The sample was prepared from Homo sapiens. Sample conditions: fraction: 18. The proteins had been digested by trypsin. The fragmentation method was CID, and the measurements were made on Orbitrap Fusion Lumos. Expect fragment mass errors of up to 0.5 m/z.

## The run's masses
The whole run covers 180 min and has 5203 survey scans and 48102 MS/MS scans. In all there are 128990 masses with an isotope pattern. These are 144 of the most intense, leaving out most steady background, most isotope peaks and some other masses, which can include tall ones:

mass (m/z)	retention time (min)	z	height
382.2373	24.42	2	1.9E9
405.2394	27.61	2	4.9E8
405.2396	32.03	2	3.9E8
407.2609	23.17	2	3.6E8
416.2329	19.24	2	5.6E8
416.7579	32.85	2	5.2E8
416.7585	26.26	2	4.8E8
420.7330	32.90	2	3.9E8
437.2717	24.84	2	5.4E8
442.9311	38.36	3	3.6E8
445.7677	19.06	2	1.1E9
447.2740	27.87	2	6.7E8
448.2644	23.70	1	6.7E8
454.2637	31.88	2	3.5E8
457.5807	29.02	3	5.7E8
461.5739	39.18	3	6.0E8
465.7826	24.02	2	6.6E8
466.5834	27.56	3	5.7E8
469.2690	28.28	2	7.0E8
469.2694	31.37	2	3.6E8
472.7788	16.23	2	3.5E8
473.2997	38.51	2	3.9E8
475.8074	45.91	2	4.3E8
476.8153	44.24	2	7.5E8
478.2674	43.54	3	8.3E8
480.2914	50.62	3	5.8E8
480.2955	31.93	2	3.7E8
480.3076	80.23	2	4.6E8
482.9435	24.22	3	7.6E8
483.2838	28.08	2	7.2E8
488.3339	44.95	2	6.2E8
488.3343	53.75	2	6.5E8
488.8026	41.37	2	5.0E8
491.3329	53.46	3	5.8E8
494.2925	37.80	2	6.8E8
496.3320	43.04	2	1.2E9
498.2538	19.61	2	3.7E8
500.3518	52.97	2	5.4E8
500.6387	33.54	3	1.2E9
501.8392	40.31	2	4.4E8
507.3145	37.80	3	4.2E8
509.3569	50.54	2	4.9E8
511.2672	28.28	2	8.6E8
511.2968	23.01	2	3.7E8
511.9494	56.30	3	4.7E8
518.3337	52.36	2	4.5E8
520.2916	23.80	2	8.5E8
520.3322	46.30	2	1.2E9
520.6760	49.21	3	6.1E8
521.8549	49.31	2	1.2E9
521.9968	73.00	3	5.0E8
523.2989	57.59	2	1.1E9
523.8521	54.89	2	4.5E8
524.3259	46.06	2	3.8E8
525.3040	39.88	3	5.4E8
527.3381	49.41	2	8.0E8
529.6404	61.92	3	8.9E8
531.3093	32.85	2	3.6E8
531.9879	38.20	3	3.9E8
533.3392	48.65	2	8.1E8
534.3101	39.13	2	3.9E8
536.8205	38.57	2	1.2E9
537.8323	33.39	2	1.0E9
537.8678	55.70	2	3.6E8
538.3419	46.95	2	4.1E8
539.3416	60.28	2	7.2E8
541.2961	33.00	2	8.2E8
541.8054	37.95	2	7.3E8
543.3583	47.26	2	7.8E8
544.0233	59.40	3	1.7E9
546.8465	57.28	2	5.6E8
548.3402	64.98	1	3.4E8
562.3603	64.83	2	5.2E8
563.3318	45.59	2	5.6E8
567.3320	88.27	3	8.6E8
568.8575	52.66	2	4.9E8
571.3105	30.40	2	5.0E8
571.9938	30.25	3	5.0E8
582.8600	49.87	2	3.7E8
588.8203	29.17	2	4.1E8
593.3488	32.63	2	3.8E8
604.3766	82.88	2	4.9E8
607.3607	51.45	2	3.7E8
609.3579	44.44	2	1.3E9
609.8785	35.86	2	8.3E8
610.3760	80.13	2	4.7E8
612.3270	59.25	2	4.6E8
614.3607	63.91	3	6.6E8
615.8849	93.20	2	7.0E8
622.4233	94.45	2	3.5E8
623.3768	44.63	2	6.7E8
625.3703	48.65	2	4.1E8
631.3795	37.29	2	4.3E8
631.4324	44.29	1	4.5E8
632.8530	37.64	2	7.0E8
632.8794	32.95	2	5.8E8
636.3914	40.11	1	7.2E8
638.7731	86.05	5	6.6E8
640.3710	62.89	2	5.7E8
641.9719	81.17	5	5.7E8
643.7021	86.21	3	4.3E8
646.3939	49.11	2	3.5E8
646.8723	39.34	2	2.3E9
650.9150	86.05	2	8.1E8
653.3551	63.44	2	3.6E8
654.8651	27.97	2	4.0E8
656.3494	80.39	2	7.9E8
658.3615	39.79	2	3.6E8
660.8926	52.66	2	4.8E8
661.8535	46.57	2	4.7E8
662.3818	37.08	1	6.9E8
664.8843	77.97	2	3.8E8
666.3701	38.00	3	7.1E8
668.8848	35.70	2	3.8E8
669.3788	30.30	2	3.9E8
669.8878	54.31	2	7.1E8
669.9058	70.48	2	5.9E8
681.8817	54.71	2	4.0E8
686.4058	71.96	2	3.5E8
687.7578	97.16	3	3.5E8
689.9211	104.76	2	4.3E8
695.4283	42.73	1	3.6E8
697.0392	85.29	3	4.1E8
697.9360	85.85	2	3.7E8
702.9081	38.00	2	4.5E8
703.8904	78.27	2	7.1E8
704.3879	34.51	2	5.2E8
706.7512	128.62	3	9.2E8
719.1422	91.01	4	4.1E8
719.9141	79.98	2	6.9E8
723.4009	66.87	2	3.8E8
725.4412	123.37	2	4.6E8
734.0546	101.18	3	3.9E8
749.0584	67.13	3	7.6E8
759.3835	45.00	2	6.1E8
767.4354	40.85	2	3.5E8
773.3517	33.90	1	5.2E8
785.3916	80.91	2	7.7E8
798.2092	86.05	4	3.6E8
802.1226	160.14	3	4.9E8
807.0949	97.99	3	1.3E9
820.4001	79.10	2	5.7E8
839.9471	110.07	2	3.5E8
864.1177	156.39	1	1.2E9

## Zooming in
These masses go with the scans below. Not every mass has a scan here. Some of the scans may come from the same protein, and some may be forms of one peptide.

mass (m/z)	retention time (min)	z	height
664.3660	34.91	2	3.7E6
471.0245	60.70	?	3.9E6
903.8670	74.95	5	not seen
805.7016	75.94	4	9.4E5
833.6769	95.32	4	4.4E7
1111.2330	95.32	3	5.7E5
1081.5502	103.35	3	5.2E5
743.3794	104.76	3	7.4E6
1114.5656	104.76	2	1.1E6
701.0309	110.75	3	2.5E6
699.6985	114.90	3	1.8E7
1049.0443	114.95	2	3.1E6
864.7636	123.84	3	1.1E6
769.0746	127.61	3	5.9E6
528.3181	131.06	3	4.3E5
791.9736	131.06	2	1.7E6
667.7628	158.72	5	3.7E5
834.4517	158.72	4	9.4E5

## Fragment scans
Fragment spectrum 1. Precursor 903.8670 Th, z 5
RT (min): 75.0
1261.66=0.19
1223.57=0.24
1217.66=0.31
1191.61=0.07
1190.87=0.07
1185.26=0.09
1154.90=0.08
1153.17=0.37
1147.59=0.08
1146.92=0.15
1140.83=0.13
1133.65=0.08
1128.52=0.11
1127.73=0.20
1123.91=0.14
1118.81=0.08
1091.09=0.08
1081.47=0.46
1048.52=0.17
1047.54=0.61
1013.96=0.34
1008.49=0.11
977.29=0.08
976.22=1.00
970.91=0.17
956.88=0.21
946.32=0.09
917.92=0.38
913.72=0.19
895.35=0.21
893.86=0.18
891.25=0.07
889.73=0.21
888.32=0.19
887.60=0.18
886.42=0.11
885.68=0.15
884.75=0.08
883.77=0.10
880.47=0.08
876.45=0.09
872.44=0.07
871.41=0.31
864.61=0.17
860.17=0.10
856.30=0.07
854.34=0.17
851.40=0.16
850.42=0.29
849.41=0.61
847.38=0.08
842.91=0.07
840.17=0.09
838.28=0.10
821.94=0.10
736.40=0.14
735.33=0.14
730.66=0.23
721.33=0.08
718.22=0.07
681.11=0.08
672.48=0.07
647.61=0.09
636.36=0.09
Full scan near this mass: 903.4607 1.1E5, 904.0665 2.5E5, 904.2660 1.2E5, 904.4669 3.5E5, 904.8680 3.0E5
What each peak is: 1127.73 -> y17++ | 871.41 -> y18+++ | 976.22 -> y21+++ | 1013.96 -> y22+++ | 1047.54 -> y23+++ | 1190.87 -> y27+++ | 636.36 -> b3 | 735.33 -> b4 | 849.41 -> b5 | 946.32 -> b6 | 1147.59 -> b8 | 1217.66 -> b26+++ | 1223.57 -> y8 or b18++ | 850.42 -> b5 isotope
Rank 1: [TMT6plex]-DQYVNPNSQTTLGQEK[TMT6plex]PSEQEMSEIK[TMT6plex]HPETINR
Chance of being right: 99%
From: Brefeldin A-inhibited guanine nucleotide-exchange protein 1 (ARFGEF1, Q9Y6D6)

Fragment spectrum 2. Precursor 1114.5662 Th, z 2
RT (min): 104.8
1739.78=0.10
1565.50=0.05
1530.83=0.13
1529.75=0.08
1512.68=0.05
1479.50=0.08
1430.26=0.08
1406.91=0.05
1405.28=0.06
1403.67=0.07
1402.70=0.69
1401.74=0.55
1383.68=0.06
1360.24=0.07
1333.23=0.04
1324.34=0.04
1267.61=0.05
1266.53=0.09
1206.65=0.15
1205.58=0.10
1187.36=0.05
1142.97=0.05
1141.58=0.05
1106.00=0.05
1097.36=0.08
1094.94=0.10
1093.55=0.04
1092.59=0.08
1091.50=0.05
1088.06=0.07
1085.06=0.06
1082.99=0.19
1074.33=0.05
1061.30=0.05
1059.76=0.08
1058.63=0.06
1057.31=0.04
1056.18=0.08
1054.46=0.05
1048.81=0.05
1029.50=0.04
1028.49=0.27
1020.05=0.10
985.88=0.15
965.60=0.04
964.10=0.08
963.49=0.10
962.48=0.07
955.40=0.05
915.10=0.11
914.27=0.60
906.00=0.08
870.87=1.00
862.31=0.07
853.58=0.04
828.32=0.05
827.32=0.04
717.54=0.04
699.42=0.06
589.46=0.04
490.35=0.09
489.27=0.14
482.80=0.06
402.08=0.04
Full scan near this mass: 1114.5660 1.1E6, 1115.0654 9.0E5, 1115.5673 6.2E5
What each peak is: 589.46 -> y3 | 717.54 -> y4 | 962.48 -> y6 | 1091.50 -> y7 | 1205.58 -> y8 | 1401.74 -> y10 | 1529.75 -> y11 | 1739.78 -> y13 | 870.87 -> y13++ | 914.27 -> y14++ | 963.49 -> y15++ | 1028.49 -> y16++ | 402.08 -> b3 | 489.27 -> b4 | 827.32 -> b7 | 1266.53 -> b11 | 1383.68 -> y10-H2O | 1512.68 -> y11-NH3 | 1267.61 -> b11 isotope
Rank 1: [Acetyl]-MEVSPLQPVNENMQVNK[TMT6plex]
Chance of being right: 99%
From: DNA topoisomerase 2-alpha (TOP2A, P11388)

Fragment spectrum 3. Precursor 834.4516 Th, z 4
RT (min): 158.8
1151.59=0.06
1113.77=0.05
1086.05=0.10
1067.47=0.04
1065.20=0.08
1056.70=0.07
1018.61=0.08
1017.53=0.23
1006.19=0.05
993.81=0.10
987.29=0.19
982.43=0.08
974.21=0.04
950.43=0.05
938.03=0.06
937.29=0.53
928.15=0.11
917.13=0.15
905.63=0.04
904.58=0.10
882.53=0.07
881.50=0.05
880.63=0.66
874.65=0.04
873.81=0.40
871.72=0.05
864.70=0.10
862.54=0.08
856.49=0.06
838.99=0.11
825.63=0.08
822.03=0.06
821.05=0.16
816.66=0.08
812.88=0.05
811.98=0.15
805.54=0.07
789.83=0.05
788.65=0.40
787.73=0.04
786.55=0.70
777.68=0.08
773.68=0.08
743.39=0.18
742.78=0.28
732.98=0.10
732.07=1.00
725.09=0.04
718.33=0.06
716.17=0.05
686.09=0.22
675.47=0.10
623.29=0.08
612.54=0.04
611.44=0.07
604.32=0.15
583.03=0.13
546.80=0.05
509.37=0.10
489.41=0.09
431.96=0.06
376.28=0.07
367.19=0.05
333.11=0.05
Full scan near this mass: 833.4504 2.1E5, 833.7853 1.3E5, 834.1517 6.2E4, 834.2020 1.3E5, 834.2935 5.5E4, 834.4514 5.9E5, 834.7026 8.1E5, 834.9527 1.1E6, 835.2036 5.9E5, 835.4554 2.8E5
What each peak is: 376.28 -> y1 | 862.54 -> y3 | 489.41 -> y4++ | 604.32 -> y6++ | 686.09 -> y7++ | 786.55 -> y9++ | 880.63 -> y11++ | 937.29 -> y12++ | 993.81 -> y13++ | 1086.05 -> y15++ | 623.29 -> b3 | 904.58 -> b6 | 1017.53 -> b7 | 509.37 -> b7++ | 583.03 -> b8++ | 675.47 -> b10++ | 732.07 -> b11++ | 788.65 -> b12++ | 838.99 -> b13++ | 882.53 -> b14++ | 928.15 -> y12-H2O++ | 873.81 -> b14-H2O++ | 917.13 -> b15-H2O++ | 905.63 -> b6 isotope | 1018.61 -> b7 isotope
Rank 1: [TMT6plex]-MYVPALIFGQLLTSSNYDDDEK[TMT6plex]K[TMT6plex]
Chance of being right: 99%
From: DNA topoisomerase 2-alpha (TOP2A, P11388)

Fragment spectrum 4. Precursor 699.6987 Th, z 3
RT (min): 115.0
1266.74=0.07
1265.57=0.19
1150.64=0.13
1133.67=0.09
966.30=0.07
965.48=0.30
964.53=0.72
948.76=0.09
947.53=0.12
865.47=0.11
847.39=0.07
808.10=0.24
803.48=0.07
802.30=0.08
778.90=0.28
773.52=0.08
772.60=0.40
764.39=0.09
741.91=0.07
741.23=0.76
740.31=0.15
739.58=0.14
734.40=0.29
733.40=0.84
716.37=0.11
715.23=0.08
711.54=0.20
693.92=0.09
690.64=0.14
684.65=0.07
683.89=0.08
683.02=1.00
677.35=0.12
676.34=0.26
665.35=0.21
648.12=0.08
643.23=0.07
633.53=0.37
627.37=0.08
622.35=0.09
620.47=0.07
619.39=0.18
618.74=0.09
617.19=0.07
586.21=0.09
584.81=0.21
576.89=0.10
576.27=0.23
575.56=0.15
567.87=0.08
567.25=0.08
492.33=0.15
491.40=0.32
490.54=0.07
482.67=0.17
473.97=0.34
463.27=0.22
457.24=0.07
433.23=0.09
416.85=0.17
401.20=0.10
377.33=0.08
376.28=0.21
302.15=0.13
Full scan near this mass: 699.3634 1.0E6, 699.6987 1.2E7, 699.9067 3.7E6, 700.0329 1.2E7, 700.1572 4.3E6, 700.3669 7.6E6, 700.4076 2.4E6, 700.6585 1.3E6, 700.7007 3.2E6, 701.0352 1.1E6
What each peak is: 376.28 -> y1 | 491.40 -> y2 | 619.39 -> y3 | 676.34 -> y4 | 733.40 -> y5 | 416.85 -> y6++ | 947.53 -> y7 | 1133.67 -> y8 | 741.23 -> y11++ | 457.24 -> b2 | 764.39 -> b4 | 865.47 -> b5 | 964.53 -> b6 | 1150.64 -> b7 | 576.27 -> b7++ | 1265.57 -> b8 | 633.53 -> b8++ | 683.02 -> b9++ | 711.54 -> b10++ | 716.37 -> y5-NH3 | 847.39 -> b5-H2O | 693.92 -> parent-H2O+++ | 620.47 -> y3 isotope | 677.35 -> y4 isotope | 734.40 -> y5 isotope | 965.48 -> b6 isotope | 1266.74 -> b8 isotope
Rank 1: [TMT6plex]-NIC[Carbamidomethyl]FTVWDVGGQDK[TMT6plex]
Chance of being right: 99%
From: ADP-ribosylation factor 5 (ARF5, P84085)

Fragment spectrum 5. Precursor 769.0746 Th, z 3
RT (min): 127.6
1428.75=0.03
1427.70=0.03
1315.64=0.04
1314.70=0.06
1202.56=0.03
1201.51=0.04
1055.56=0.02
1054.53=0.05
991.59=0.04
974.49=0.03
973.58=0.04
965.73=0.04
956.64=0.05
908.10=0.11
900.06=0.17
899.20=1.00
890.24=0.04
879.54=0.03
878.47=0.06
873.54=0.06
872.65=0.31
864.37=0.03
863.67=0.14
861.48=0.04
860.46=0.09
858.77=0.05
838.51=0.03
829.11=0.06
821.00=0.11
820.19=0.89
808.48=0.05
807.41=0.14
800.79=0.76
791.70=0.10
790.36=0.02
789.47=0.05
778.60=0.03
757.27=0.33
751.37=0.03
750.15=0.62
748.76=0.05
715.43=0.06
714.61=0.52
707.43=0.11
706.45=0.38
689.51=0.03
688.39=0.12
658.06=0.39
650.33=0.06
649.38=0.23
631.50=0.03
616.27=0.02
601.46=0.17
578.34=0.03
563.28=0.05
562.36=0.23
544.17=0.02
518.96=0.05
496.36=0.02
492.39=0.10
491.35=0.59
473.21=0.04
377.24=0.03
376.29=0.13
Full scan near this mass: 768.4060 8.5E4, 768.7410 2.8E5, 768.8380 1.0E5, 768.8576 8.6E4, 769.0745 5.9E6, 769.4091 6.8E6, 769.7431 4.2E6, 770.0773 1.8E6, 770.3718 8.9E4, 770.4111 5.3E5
What each peak is: 376.29 -> y1 | 491.35 -> y2 | 562.36 -> y3 | 649.38 -> y4 | 706.45 -> y5 | 807.41 -> y6 | 878.47 -> y7 | 991.59 -> y8 | 496.36 -> y8++ | 578.34 -> b3 | 838.51 -> b5 | 1054.53 -> b7 | 1201.51 -> b8 | 601.46 -> b8++ | 1314.70 -> b9 | 658.06 -> b9++ | 1427.70 -> b10 | 714.61 -> b10++ | 750.15 -> b11++ | 800.79 -> b12++ | 829.11 -> b13++ | 872.65 -> b14++ | 908.10 -> b15++ | 965.73 -> b16++ | 473.21 -> y2-H2O | 688.39 -> y5-H2O | 789.47 -> y6-H2O | 860.46 -> y7-H2O | 973.58 -> y8-H2O | 791.70 -> b12-H2O++ | 820.19 -> b13-H2O++ | 863.67 -> b14-H2O++ | 899.20 -> b15-H2O++ | 377.24 -> y1 isotope | 492.39 -> y2 isotope | 563.28 -> y3 isotope | 650.33 -> y4 isotope | 689.51 -> y5-H2O isotope | 707.43 -> y5 isotope | 790.36 -> y6-H2O isotope | 808.48 -> y6 isotope | 879.54 -> y7 isotope | 974.49 -> y8-H2O isotope | 1055.56 -> b7 isotope | 1202.56 -> b8 isotope | 1315.64 -> b9 isotope
Rank 1: [TMT6plex]-SFNPYSEFILATGSADK[TMT6plex]
Chance of being right: 99%
From: Histone-binding protein RBBP4 (RBBP4, Q09028) (or a close relative)

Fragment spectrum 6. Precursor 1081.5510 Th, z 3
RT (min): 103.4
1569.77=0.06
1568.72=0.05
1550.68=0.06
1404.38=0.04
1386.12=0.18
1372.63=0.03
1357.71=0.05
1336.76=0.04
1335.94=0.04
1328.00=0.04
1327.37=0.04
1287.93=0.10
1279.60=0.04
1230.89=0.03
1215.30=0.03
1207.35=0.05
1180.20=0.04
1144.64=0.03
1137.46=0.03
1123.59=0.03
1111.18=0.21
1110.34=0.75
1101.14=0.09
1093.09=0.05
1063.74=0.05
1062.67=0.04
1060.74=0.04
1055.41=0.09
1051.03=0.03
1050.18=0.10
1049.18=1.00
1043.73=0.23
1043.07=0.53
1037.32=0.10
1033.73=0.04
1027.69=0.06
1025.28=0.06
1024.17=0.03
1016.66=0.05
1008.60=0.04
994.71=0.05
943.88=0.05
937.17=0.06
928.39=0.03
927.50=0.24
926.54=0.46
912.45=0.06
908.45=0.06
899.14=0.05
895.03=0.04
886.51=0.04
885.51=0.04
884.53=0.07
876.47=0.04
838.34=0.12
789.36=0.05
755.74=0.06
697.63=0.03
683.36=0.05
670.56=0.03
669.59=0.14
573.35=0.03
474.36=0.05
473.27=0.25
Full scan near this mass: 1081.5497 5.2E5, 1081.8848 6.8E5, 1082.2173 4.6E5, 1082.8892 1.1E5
What each peak is: 669.59 -> y4 | 884.53 -> y6 | 1568.72 -> y12 | 1110.34 -> y18++ | 683.36 -> b5 | 838.34 -> b14++ | 943.88 -> b16++ | 1008.60 -> b17++ | 1123.59 -> b19++ | 1180.20 -> b20++ | 1287.93 -> b22++ | 1101.14 -> y18-H2O++ | 1144.64 -> y19-H3PO4++ | 926.54 -> b8-H3PO4 | 1372.63 -> b12-H2O | 895.03 -> b16-H3PO4++ | 473.27 -> y2 or b3 | 1049.18 -> parent-H3PO4+++ | 670.56 -> y4 isotope | 885.51 -> y6 isotope | 927.50 -> b8-H3PO4 isotope | 1569.77 -> y12 isotope
Rank 1: [TMT6plex]-GSVPLSSS[Phospho]PPATHFPDETEITNPVPK[TMT6plex]
Chance of being right: 75%
Other contenders: [TMT6plex]-GSVPLS[Phospho]SSPPATHFPDETEITNPVPK[TMT6plex] (confidence 10%); [TMT6plex]-GSVPLSS[Phospho]SPPATHFPDETEITNPVPK[TMT6plex] (confidence 10%)
These differ only in where the modification sits.
From: DNA topoisomerase 2-alpha (TOP2A, P11388)

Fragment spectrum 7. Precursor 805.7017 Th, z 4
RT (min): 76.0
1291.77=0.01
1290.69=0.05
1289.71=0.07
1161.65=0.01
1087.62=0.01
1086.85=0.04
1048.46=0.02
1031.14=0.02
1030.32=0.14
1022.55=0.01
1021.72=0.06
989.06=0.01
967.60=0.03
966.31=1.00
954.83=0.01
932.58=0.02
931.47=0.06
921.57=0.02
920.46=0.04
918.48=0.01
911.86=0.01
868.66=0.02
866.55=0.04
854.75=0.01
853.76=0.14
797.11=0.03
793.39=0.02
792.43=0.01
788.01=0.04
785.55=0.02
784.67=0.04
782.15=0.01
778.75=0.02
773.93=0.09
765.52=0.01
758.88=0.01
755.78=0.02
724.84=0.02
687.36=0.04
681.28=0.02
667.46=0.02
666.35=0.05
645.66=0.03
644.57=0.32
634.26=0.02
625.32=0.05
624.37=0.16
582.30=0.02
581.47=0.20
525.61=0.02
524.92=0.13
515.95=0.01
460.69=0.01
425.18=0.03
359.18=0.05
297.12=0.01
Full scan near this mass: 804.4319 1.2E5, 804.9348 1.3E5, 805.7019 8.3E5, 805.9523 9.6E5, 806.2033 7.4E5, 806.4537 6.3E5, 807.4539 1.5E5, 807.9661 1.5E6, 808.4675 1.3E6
What each peak is: 853.76 -> y14++ | 966.31 -> y16++ | 644.57 -> y16+++ | 1030.32 -> y17++ | 687.36 -> y17+++ | 1086.85 -> y18++ | 359.18 -> b1 | 624.37 -> b4 | 920.46 -> b7 | 524.92 -> b8++ | 581.47 -> b9++ | 1289.71 -> b10 | 625.32 -> b4 isotope | 921.57 -> b7 isotope | 1290.69 -> b10 isotope
Rank 1: [TMT6plex]-EPPAPAQQLQPQPVAVQGPEPARVEK[TMT6plex]
Chance of being right: 90%
From: Putative divalent cation/proton antiporter TMEM165 (TMEM165, Q9HC07)

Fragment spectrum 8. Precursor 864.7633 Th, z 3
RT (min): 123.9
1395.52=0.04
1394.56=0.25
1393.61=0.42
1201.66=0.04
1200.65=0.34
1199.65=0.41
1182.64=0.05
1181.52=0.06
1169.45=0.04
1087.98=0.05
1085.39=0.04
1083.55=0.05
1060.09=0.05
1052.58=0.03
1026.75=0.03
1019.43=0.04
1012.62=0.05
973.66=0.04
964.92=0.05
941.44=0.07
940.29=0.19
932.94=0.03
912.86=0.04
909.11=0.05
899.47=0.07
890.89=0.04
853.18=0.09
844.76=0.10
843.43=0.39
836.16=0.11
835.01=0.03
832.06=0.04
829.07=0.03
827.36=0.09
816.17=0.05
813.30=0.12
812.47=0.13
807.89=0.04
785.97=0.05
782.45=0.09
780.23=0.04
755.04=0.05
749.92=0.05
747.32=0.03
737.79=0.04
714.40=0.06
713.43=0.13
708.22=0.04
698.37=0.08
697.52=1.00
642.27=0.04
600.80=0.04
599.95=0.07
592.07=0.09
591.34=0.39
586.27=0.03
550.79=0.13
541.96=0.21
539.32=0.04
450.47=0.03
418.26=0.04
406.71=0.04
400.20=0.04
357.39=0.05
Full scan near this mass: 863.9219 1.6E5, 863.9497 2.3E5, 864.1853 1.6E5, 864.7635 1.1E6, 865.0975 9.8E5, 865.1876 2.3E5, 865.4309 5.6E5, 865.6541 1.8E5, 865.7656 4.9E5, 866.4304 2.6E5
What each peak is: 418.26 -> y4 | 780.23 -> y7 | 940.29 -> y8 | 1393.61 -> y12 | 697.52 -> y12++ | 890.89 -> y16++ | 642.27 -> b4 | 713.43 -> b5 | 812.47 -> b6 | 899.47 -> b7 | 550.79 -> b9++ | 1199.65 -> b10 | 827.36 -> b14++ | 1052.58 -> b17++ | 1087.98 -> b18++ | 400.20 -> y4-H2O | 1083.55 -> b9-NH3 | 714.40 -> b5 isotope | 941.44 -> y8 isotope | 1200.65 -> b10 isotope | 1394.56 -> y12 isotope
Rank 1: [TMT6plex]-LSLVAVSNSVPQDIC[Carbamidomethyl]C[Carbamidomethyl]MAADGR
Chance of being right: 90%
From: WD repeat-containing protein 36 (WDR36, Q8NI36)

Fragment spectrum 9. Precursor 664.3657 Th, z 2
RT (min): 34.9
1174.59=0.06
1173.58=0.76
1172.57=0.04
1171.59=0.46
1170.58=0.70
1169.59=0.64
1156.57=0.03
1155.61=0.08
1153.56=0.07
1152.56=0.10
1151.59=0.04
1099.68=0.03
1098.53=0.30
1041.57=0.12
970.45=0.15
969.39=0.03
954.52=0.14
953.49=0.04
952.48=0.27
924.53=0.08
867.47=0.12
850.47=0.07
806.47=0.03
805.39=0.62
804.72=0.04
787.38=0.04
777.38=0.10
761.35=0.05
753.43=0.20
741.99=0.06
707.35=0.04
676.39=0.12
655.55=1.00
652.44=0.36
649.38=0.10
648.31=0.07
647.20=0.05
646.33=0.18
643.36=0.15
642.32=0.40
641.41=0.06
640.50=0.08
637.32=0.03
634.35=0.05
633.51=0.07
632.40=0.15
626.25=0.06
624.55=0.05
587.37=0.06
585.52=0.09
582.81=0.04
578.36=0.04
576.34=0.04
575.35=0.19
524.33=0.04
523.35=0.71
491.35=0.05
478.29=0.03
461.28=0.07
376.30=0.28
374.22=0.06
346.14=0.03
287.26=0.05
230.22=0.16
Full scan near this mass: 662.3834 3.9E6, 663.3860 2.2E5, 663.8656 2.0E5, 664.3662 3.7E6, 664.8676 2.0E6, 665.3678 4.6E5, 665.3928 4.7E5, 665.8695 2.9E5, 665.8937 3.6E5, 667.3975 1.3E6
What each peak is: 376.30 -> y1 | 523.35 -> y2 | 652.44 -> y3 | 753.43 -> y4 | 867.47 -> y5 | 954.52 -> y6 | 1041.57 -> y7 | 287.26 -> b1 | 374.22 -> b2 | 461.28 -> b3 | 575.35 -> b4 | 676.39 -> b5 | 805.39 -> b6 | 952.48 -> b7 | 850.47 -> y5-NH3 | 787.38 -> b6-H2O | 777.38 -> a6 | 924.53 -> a7 | 655.55 -> parent-H2O++ | 524.33 -> y2 isotope | 576.34 -> b4 isotope | 806.47 -> b6 isotope | 953.49 -> b7 isotope
Rank 1: [TMT6plex]-GSSNTEFK[TMT6plex]
Chance of being right: 99%
From: E3 SUMO-protein ligase RanBP2 (RANBP2, P49792) (or a close relative)

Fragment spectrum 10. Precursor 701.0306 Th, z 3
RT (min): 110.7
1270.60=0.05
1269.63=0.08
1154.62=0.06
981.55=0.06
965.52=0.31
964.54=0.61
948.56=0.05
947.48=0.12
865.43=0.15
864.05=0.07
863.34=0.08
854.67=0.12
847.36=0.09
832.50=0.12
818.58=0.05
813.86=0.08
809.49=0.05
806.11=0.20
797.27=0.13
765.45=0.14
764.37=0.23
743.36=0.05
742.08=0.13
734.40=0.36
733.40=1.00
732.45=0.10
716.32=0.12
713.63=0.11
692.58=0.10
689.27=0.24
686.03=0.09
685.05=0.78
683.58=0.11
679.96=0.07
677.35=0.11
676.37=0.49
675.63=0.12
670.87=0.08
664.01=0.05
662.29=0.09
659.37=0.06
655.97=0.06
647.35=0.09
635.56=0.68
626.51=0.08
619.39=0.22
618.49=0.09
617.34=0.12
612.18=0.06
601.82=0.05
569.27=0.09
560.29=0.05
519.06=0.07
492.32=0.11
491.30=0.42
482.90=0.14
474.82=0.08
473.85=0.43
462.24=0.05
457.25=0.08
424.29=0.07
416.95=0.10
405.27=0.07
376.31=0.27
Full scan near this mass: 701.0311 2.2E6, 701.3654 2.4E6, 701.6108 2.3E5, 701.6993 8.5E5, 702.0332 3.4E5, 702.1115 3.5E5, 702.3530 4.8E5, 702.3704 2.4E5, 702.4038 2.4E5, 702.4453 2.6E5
Relative to scan 4, the neutral mass is about 4.00 Da heavier. Shared peaks include that scan's b6, y1, y2, y3, y4, y5, y6++ and y7. Shifted by that mass, divided by the ion's charge: scan 4's b7 to 1154.62, b8 to 1269.63, b8++ to 635.56, b9++ to 685.05, b10++ to 713.63.
What each peak is: 376.31 -> y1 | 491.30 -> y2 | 619.39 -> y3 | 676.37 -> y4 | 733.40 -> y5 | 832.50 -> y6 | 416.95 -> y6++ | 947.48 -> y7 | 743.36 -> y11++ | 457.25 -> b2 | 617.34 -> b3 | 764.37 -> b4 | 865.43 -> b5 | 964.54 -> b6 | 482.90 -> b6++ | 1154.62 -> b7 | 1269.63 -> b8 | 635.56 -> b8++ | 685.05 -> b9++ | 713.63 -> b10++ | 742.08 -> b11++ | 806.11 -> b12++ | 863.34 -> b13++ | 659.37 -> y4-NH3 | 560.29 -> y8-H2O++ | 813.86 -> y12-H2O++ | 847.36 -> b5-H2O | 626.51 -> b8-H2O++ | 492.32 -> y2 isotope | 677.35 -> y4 isotope | 734.40 -> y5 isotope | 765.45 -> b4 isotope | 948.56 -> y7 isotope | 965.52 -> b6 isotope | 1270.60 -> b8 isotope
Rank 1: [TMT6plex]-NIC[Carbamidomethyl]FTVW[Trp->Kynurenin]DVGGQDK[TMT6plex]
Chance of being right: 90%
From: ADP-ribosylation factor 5 (ARF5, P84085)

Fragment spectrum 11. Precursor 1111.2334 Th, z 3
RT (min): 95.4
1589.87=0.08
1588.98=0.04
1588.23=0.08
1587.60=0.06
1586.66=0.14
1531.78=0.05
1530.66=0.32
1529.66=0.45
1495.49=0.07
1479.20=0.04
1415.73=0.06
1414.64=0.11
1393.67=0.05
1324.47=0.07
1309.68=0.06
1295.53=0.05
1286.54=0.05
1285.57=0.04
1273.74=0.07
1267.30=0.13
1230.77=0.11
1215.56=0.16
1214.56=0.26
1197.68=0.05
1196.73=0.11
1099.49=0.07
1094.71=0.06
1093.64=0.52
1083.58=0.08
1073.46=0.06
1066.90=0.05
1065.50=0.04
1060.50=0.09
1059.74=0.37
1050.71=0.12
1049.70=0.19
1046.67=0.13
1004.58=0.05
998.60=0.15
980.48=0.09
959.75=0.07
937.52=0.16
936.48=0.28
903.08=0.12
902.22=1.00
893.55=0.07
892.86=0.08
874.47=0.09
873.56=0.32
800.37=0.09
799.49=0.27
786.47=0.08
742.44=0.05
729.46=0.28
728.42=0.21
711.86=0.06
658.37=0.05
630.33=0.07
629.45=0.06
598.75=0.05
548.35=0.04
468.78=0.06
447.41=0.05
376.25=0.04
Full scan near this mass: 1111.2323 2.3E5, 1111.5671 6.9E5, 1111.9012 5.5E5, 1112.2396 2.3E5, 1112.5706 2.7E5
What each peak is: 376.25 -> y1 | 447.41 -> y2 | 548.35 -> y3 | 742.44 -> y5 | 799.49 -> y6 | 936.48 -> y7 | 468.78 -> y7++ | 1049.70 -> y8 | 1196.73 -> y9 | 1309.68 -> y10 | 711.86 -> y11++ | 873.56 -> y14++ | 902.22 -> y15++ | 959.75 -> y16++ | 1059.74 -> y18++ | 1273.74 -> y22++ | 1495.49 -> y26++ | 658.37 -> b4 | 786.47 -> b5 | 1099.49 -> b8 | 1214.56 -> b9 | 1285.57 -> b10 | 1414.64 -> b11 | 1529.66 -> b12 | 1586.66 -> b13 | 1267.30 -> b21++ | 1295.53 -> b22++ | 1479.20 -> b26++ | 630.33 -> a4 | 800.37 -> y6 isotope | 937.52 -> y7 isotope | 1050.71 -> y8 isotope | 1197.68 -> y9 isotope | 1215.56 -> b9 isotope | 1415.73 -> b11 isotope | 1530.66 -> b12 isotope | 1587.60 -> b13 isotope
Rank 1: [TMT6plex]-IGEEQSPEDAEDGPPELLFIHGGHTAK[TMT6plex]
Chance of being right: 99%
From: Histone-binding protein RBBP4 (RBBP4, Q09028)

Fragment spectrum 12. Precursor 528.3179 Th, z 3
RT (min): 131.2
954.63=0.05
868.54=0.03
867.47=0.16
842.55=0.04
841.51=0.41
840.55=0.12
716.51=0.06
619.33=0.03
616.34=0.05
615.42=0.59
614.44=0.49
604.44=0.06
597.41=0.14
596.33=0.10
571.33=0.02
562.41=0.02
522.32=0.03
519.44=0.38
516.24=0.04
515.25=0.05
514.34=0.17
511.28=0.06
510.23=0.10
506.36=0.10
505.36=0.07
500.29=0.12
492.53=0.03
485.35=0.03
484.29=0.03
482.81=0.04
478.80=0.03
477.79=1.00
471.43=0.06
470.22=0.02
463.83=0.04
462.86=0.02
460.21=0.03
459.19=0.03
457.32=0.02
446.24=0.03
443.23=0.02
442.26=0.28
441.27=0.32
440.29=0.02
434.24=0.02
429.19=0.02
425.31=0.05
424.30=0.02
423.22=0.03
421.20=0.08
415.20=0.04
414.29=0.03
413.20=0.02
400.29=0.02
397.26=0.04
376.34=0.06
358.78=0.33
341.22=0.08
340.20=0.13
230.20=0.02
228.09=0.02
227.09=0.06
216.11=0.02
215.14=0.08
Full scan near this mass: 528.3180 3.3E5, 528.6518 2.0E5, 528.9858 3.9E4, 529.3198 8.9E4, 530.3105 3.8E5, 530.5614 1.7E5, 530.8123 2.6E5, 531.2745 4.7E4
What each peak is: 376.34 -> y1 | 562.41 -> y2 | 716.51 -> y4 | 358.78 -> y4++ | 867.47 -> b5 | 868.54 -> b5 isotope
Rank 1: [TMT6plex]-LLYTFPGWK[TMT6plex]
Chance of being right: 90%
From: WD repeat-containing protein 36 (WDR36, Q8NI36)

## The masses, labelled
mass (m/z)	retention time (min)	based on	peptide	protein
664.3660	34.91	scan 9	[TMT6plex]-GSSNTEFK[TMT6plex]	RANBP2 (or a close relative)
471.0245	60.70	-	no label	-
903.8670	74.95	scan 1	[TMT6plex]-DQYVNPNSQTTLGQEK[TMT6plex]PSEQEMSEIK[TMT6plex]HPETINR	ARFGEF1
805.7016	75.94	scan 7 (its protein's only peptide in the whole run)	[TMT6plex]-EPPAPAQQLQPQPVAVQGPEPARVEK[TMT6plex]	TMEM165 (rests on one peptide)
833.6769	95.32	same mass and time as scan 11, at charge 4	[TMT6plex]-IGEEQSPEDAEDGPPELLFIHGGHTAK[TMT6plex]	RBBP4
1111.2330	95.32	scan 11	[TMT6plex]-IGEEQSPEDAEDGPPELLFIHGGHTAK[TMT6plex]	RBBP4
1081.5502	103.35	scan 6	[TMT6plex]-GSVPLSSS[Phospho]PPATHFPDETEITNPVPK[TMT6plex] (site uncertain)	TOP2A
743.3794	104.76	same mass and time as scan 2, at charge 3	[Acetyl]-MEVSPLQPVNENMQVNK[TMT6plex]	TOP2A
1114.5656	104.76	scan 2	[Acetyl]-MEVSPLQPVNENMQVNK[TMT6plex]	TOP2A
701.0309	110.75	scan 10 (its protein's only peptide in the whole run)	[TMT6plex]-NIC[Carbamidomethyl]FTVW[Trp->Kynurenin]DVGGQDK[TMT6plex]	ARF5 (rests on one peptide)
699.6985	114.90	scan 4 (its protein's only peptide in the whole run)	[TMT6plex]-NIC[Carbamidomethyl]FTVWDVGGQDK[TMT6plex]	ARF5 (rests on one peptide)
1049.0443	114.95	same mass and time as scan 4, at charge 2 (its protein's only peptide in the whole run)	[TMT6plex]-NIC[Carbamidomethyl]FTVWDVGGQDK[TMT6plex]	ARF5 (rests on one peptide)
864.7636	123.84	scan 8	[TMT6plex]-LSLVAVSNSVPQDIC[Carbamidomethyl]C[Carbamidomethyl]MAADGR	WDR36
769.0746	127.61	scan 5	[TMT6plex]-SFNPYSEFILATGSADK[TMT6plex]	RBBP4 (or a close relative)
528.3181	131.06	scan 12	[TMT6plex]-LLYTFPGWK[TMT6plex]	WDR36
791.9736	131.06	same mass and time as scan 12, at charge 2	[TMT6plex]-LLYTFPGWK[TMT6plex]	WDR36
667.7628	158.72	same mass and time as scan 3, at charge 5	[TMT6plex]-MYVPALIFGQLLTSSNYDDDEK[TMT6plex]K[TMT6plex]	TOP2A
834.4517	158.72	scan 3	[TMT6plex]-MYVPALIFGQLLTSSNYDDDEK[TMT6plex]K[TMT6plex]	TOP2A

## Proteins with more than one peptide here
- Scans 2, 3 and 6: 3 peptides of DNA topoisomerase 2-alpha (TOP2A, P11388). These scans cover residues 1-17, 135-157 and 1386-1411 of its 1531 residues.
- Scans 5 and 11: 2 peptides of Histone-binding protein RBBP4 (RBBP4, Q09028). These scans cover residues 280-296 and 350-376 of its 425 residues. 1 of the peptides could also come from a close relative.
- Scans 8 and 12: 2 peptides of WD repeat-containing protein 36 (WDR36, Q8NI36). These scans cover residues 58-79 and 183-191 of its 895 residues.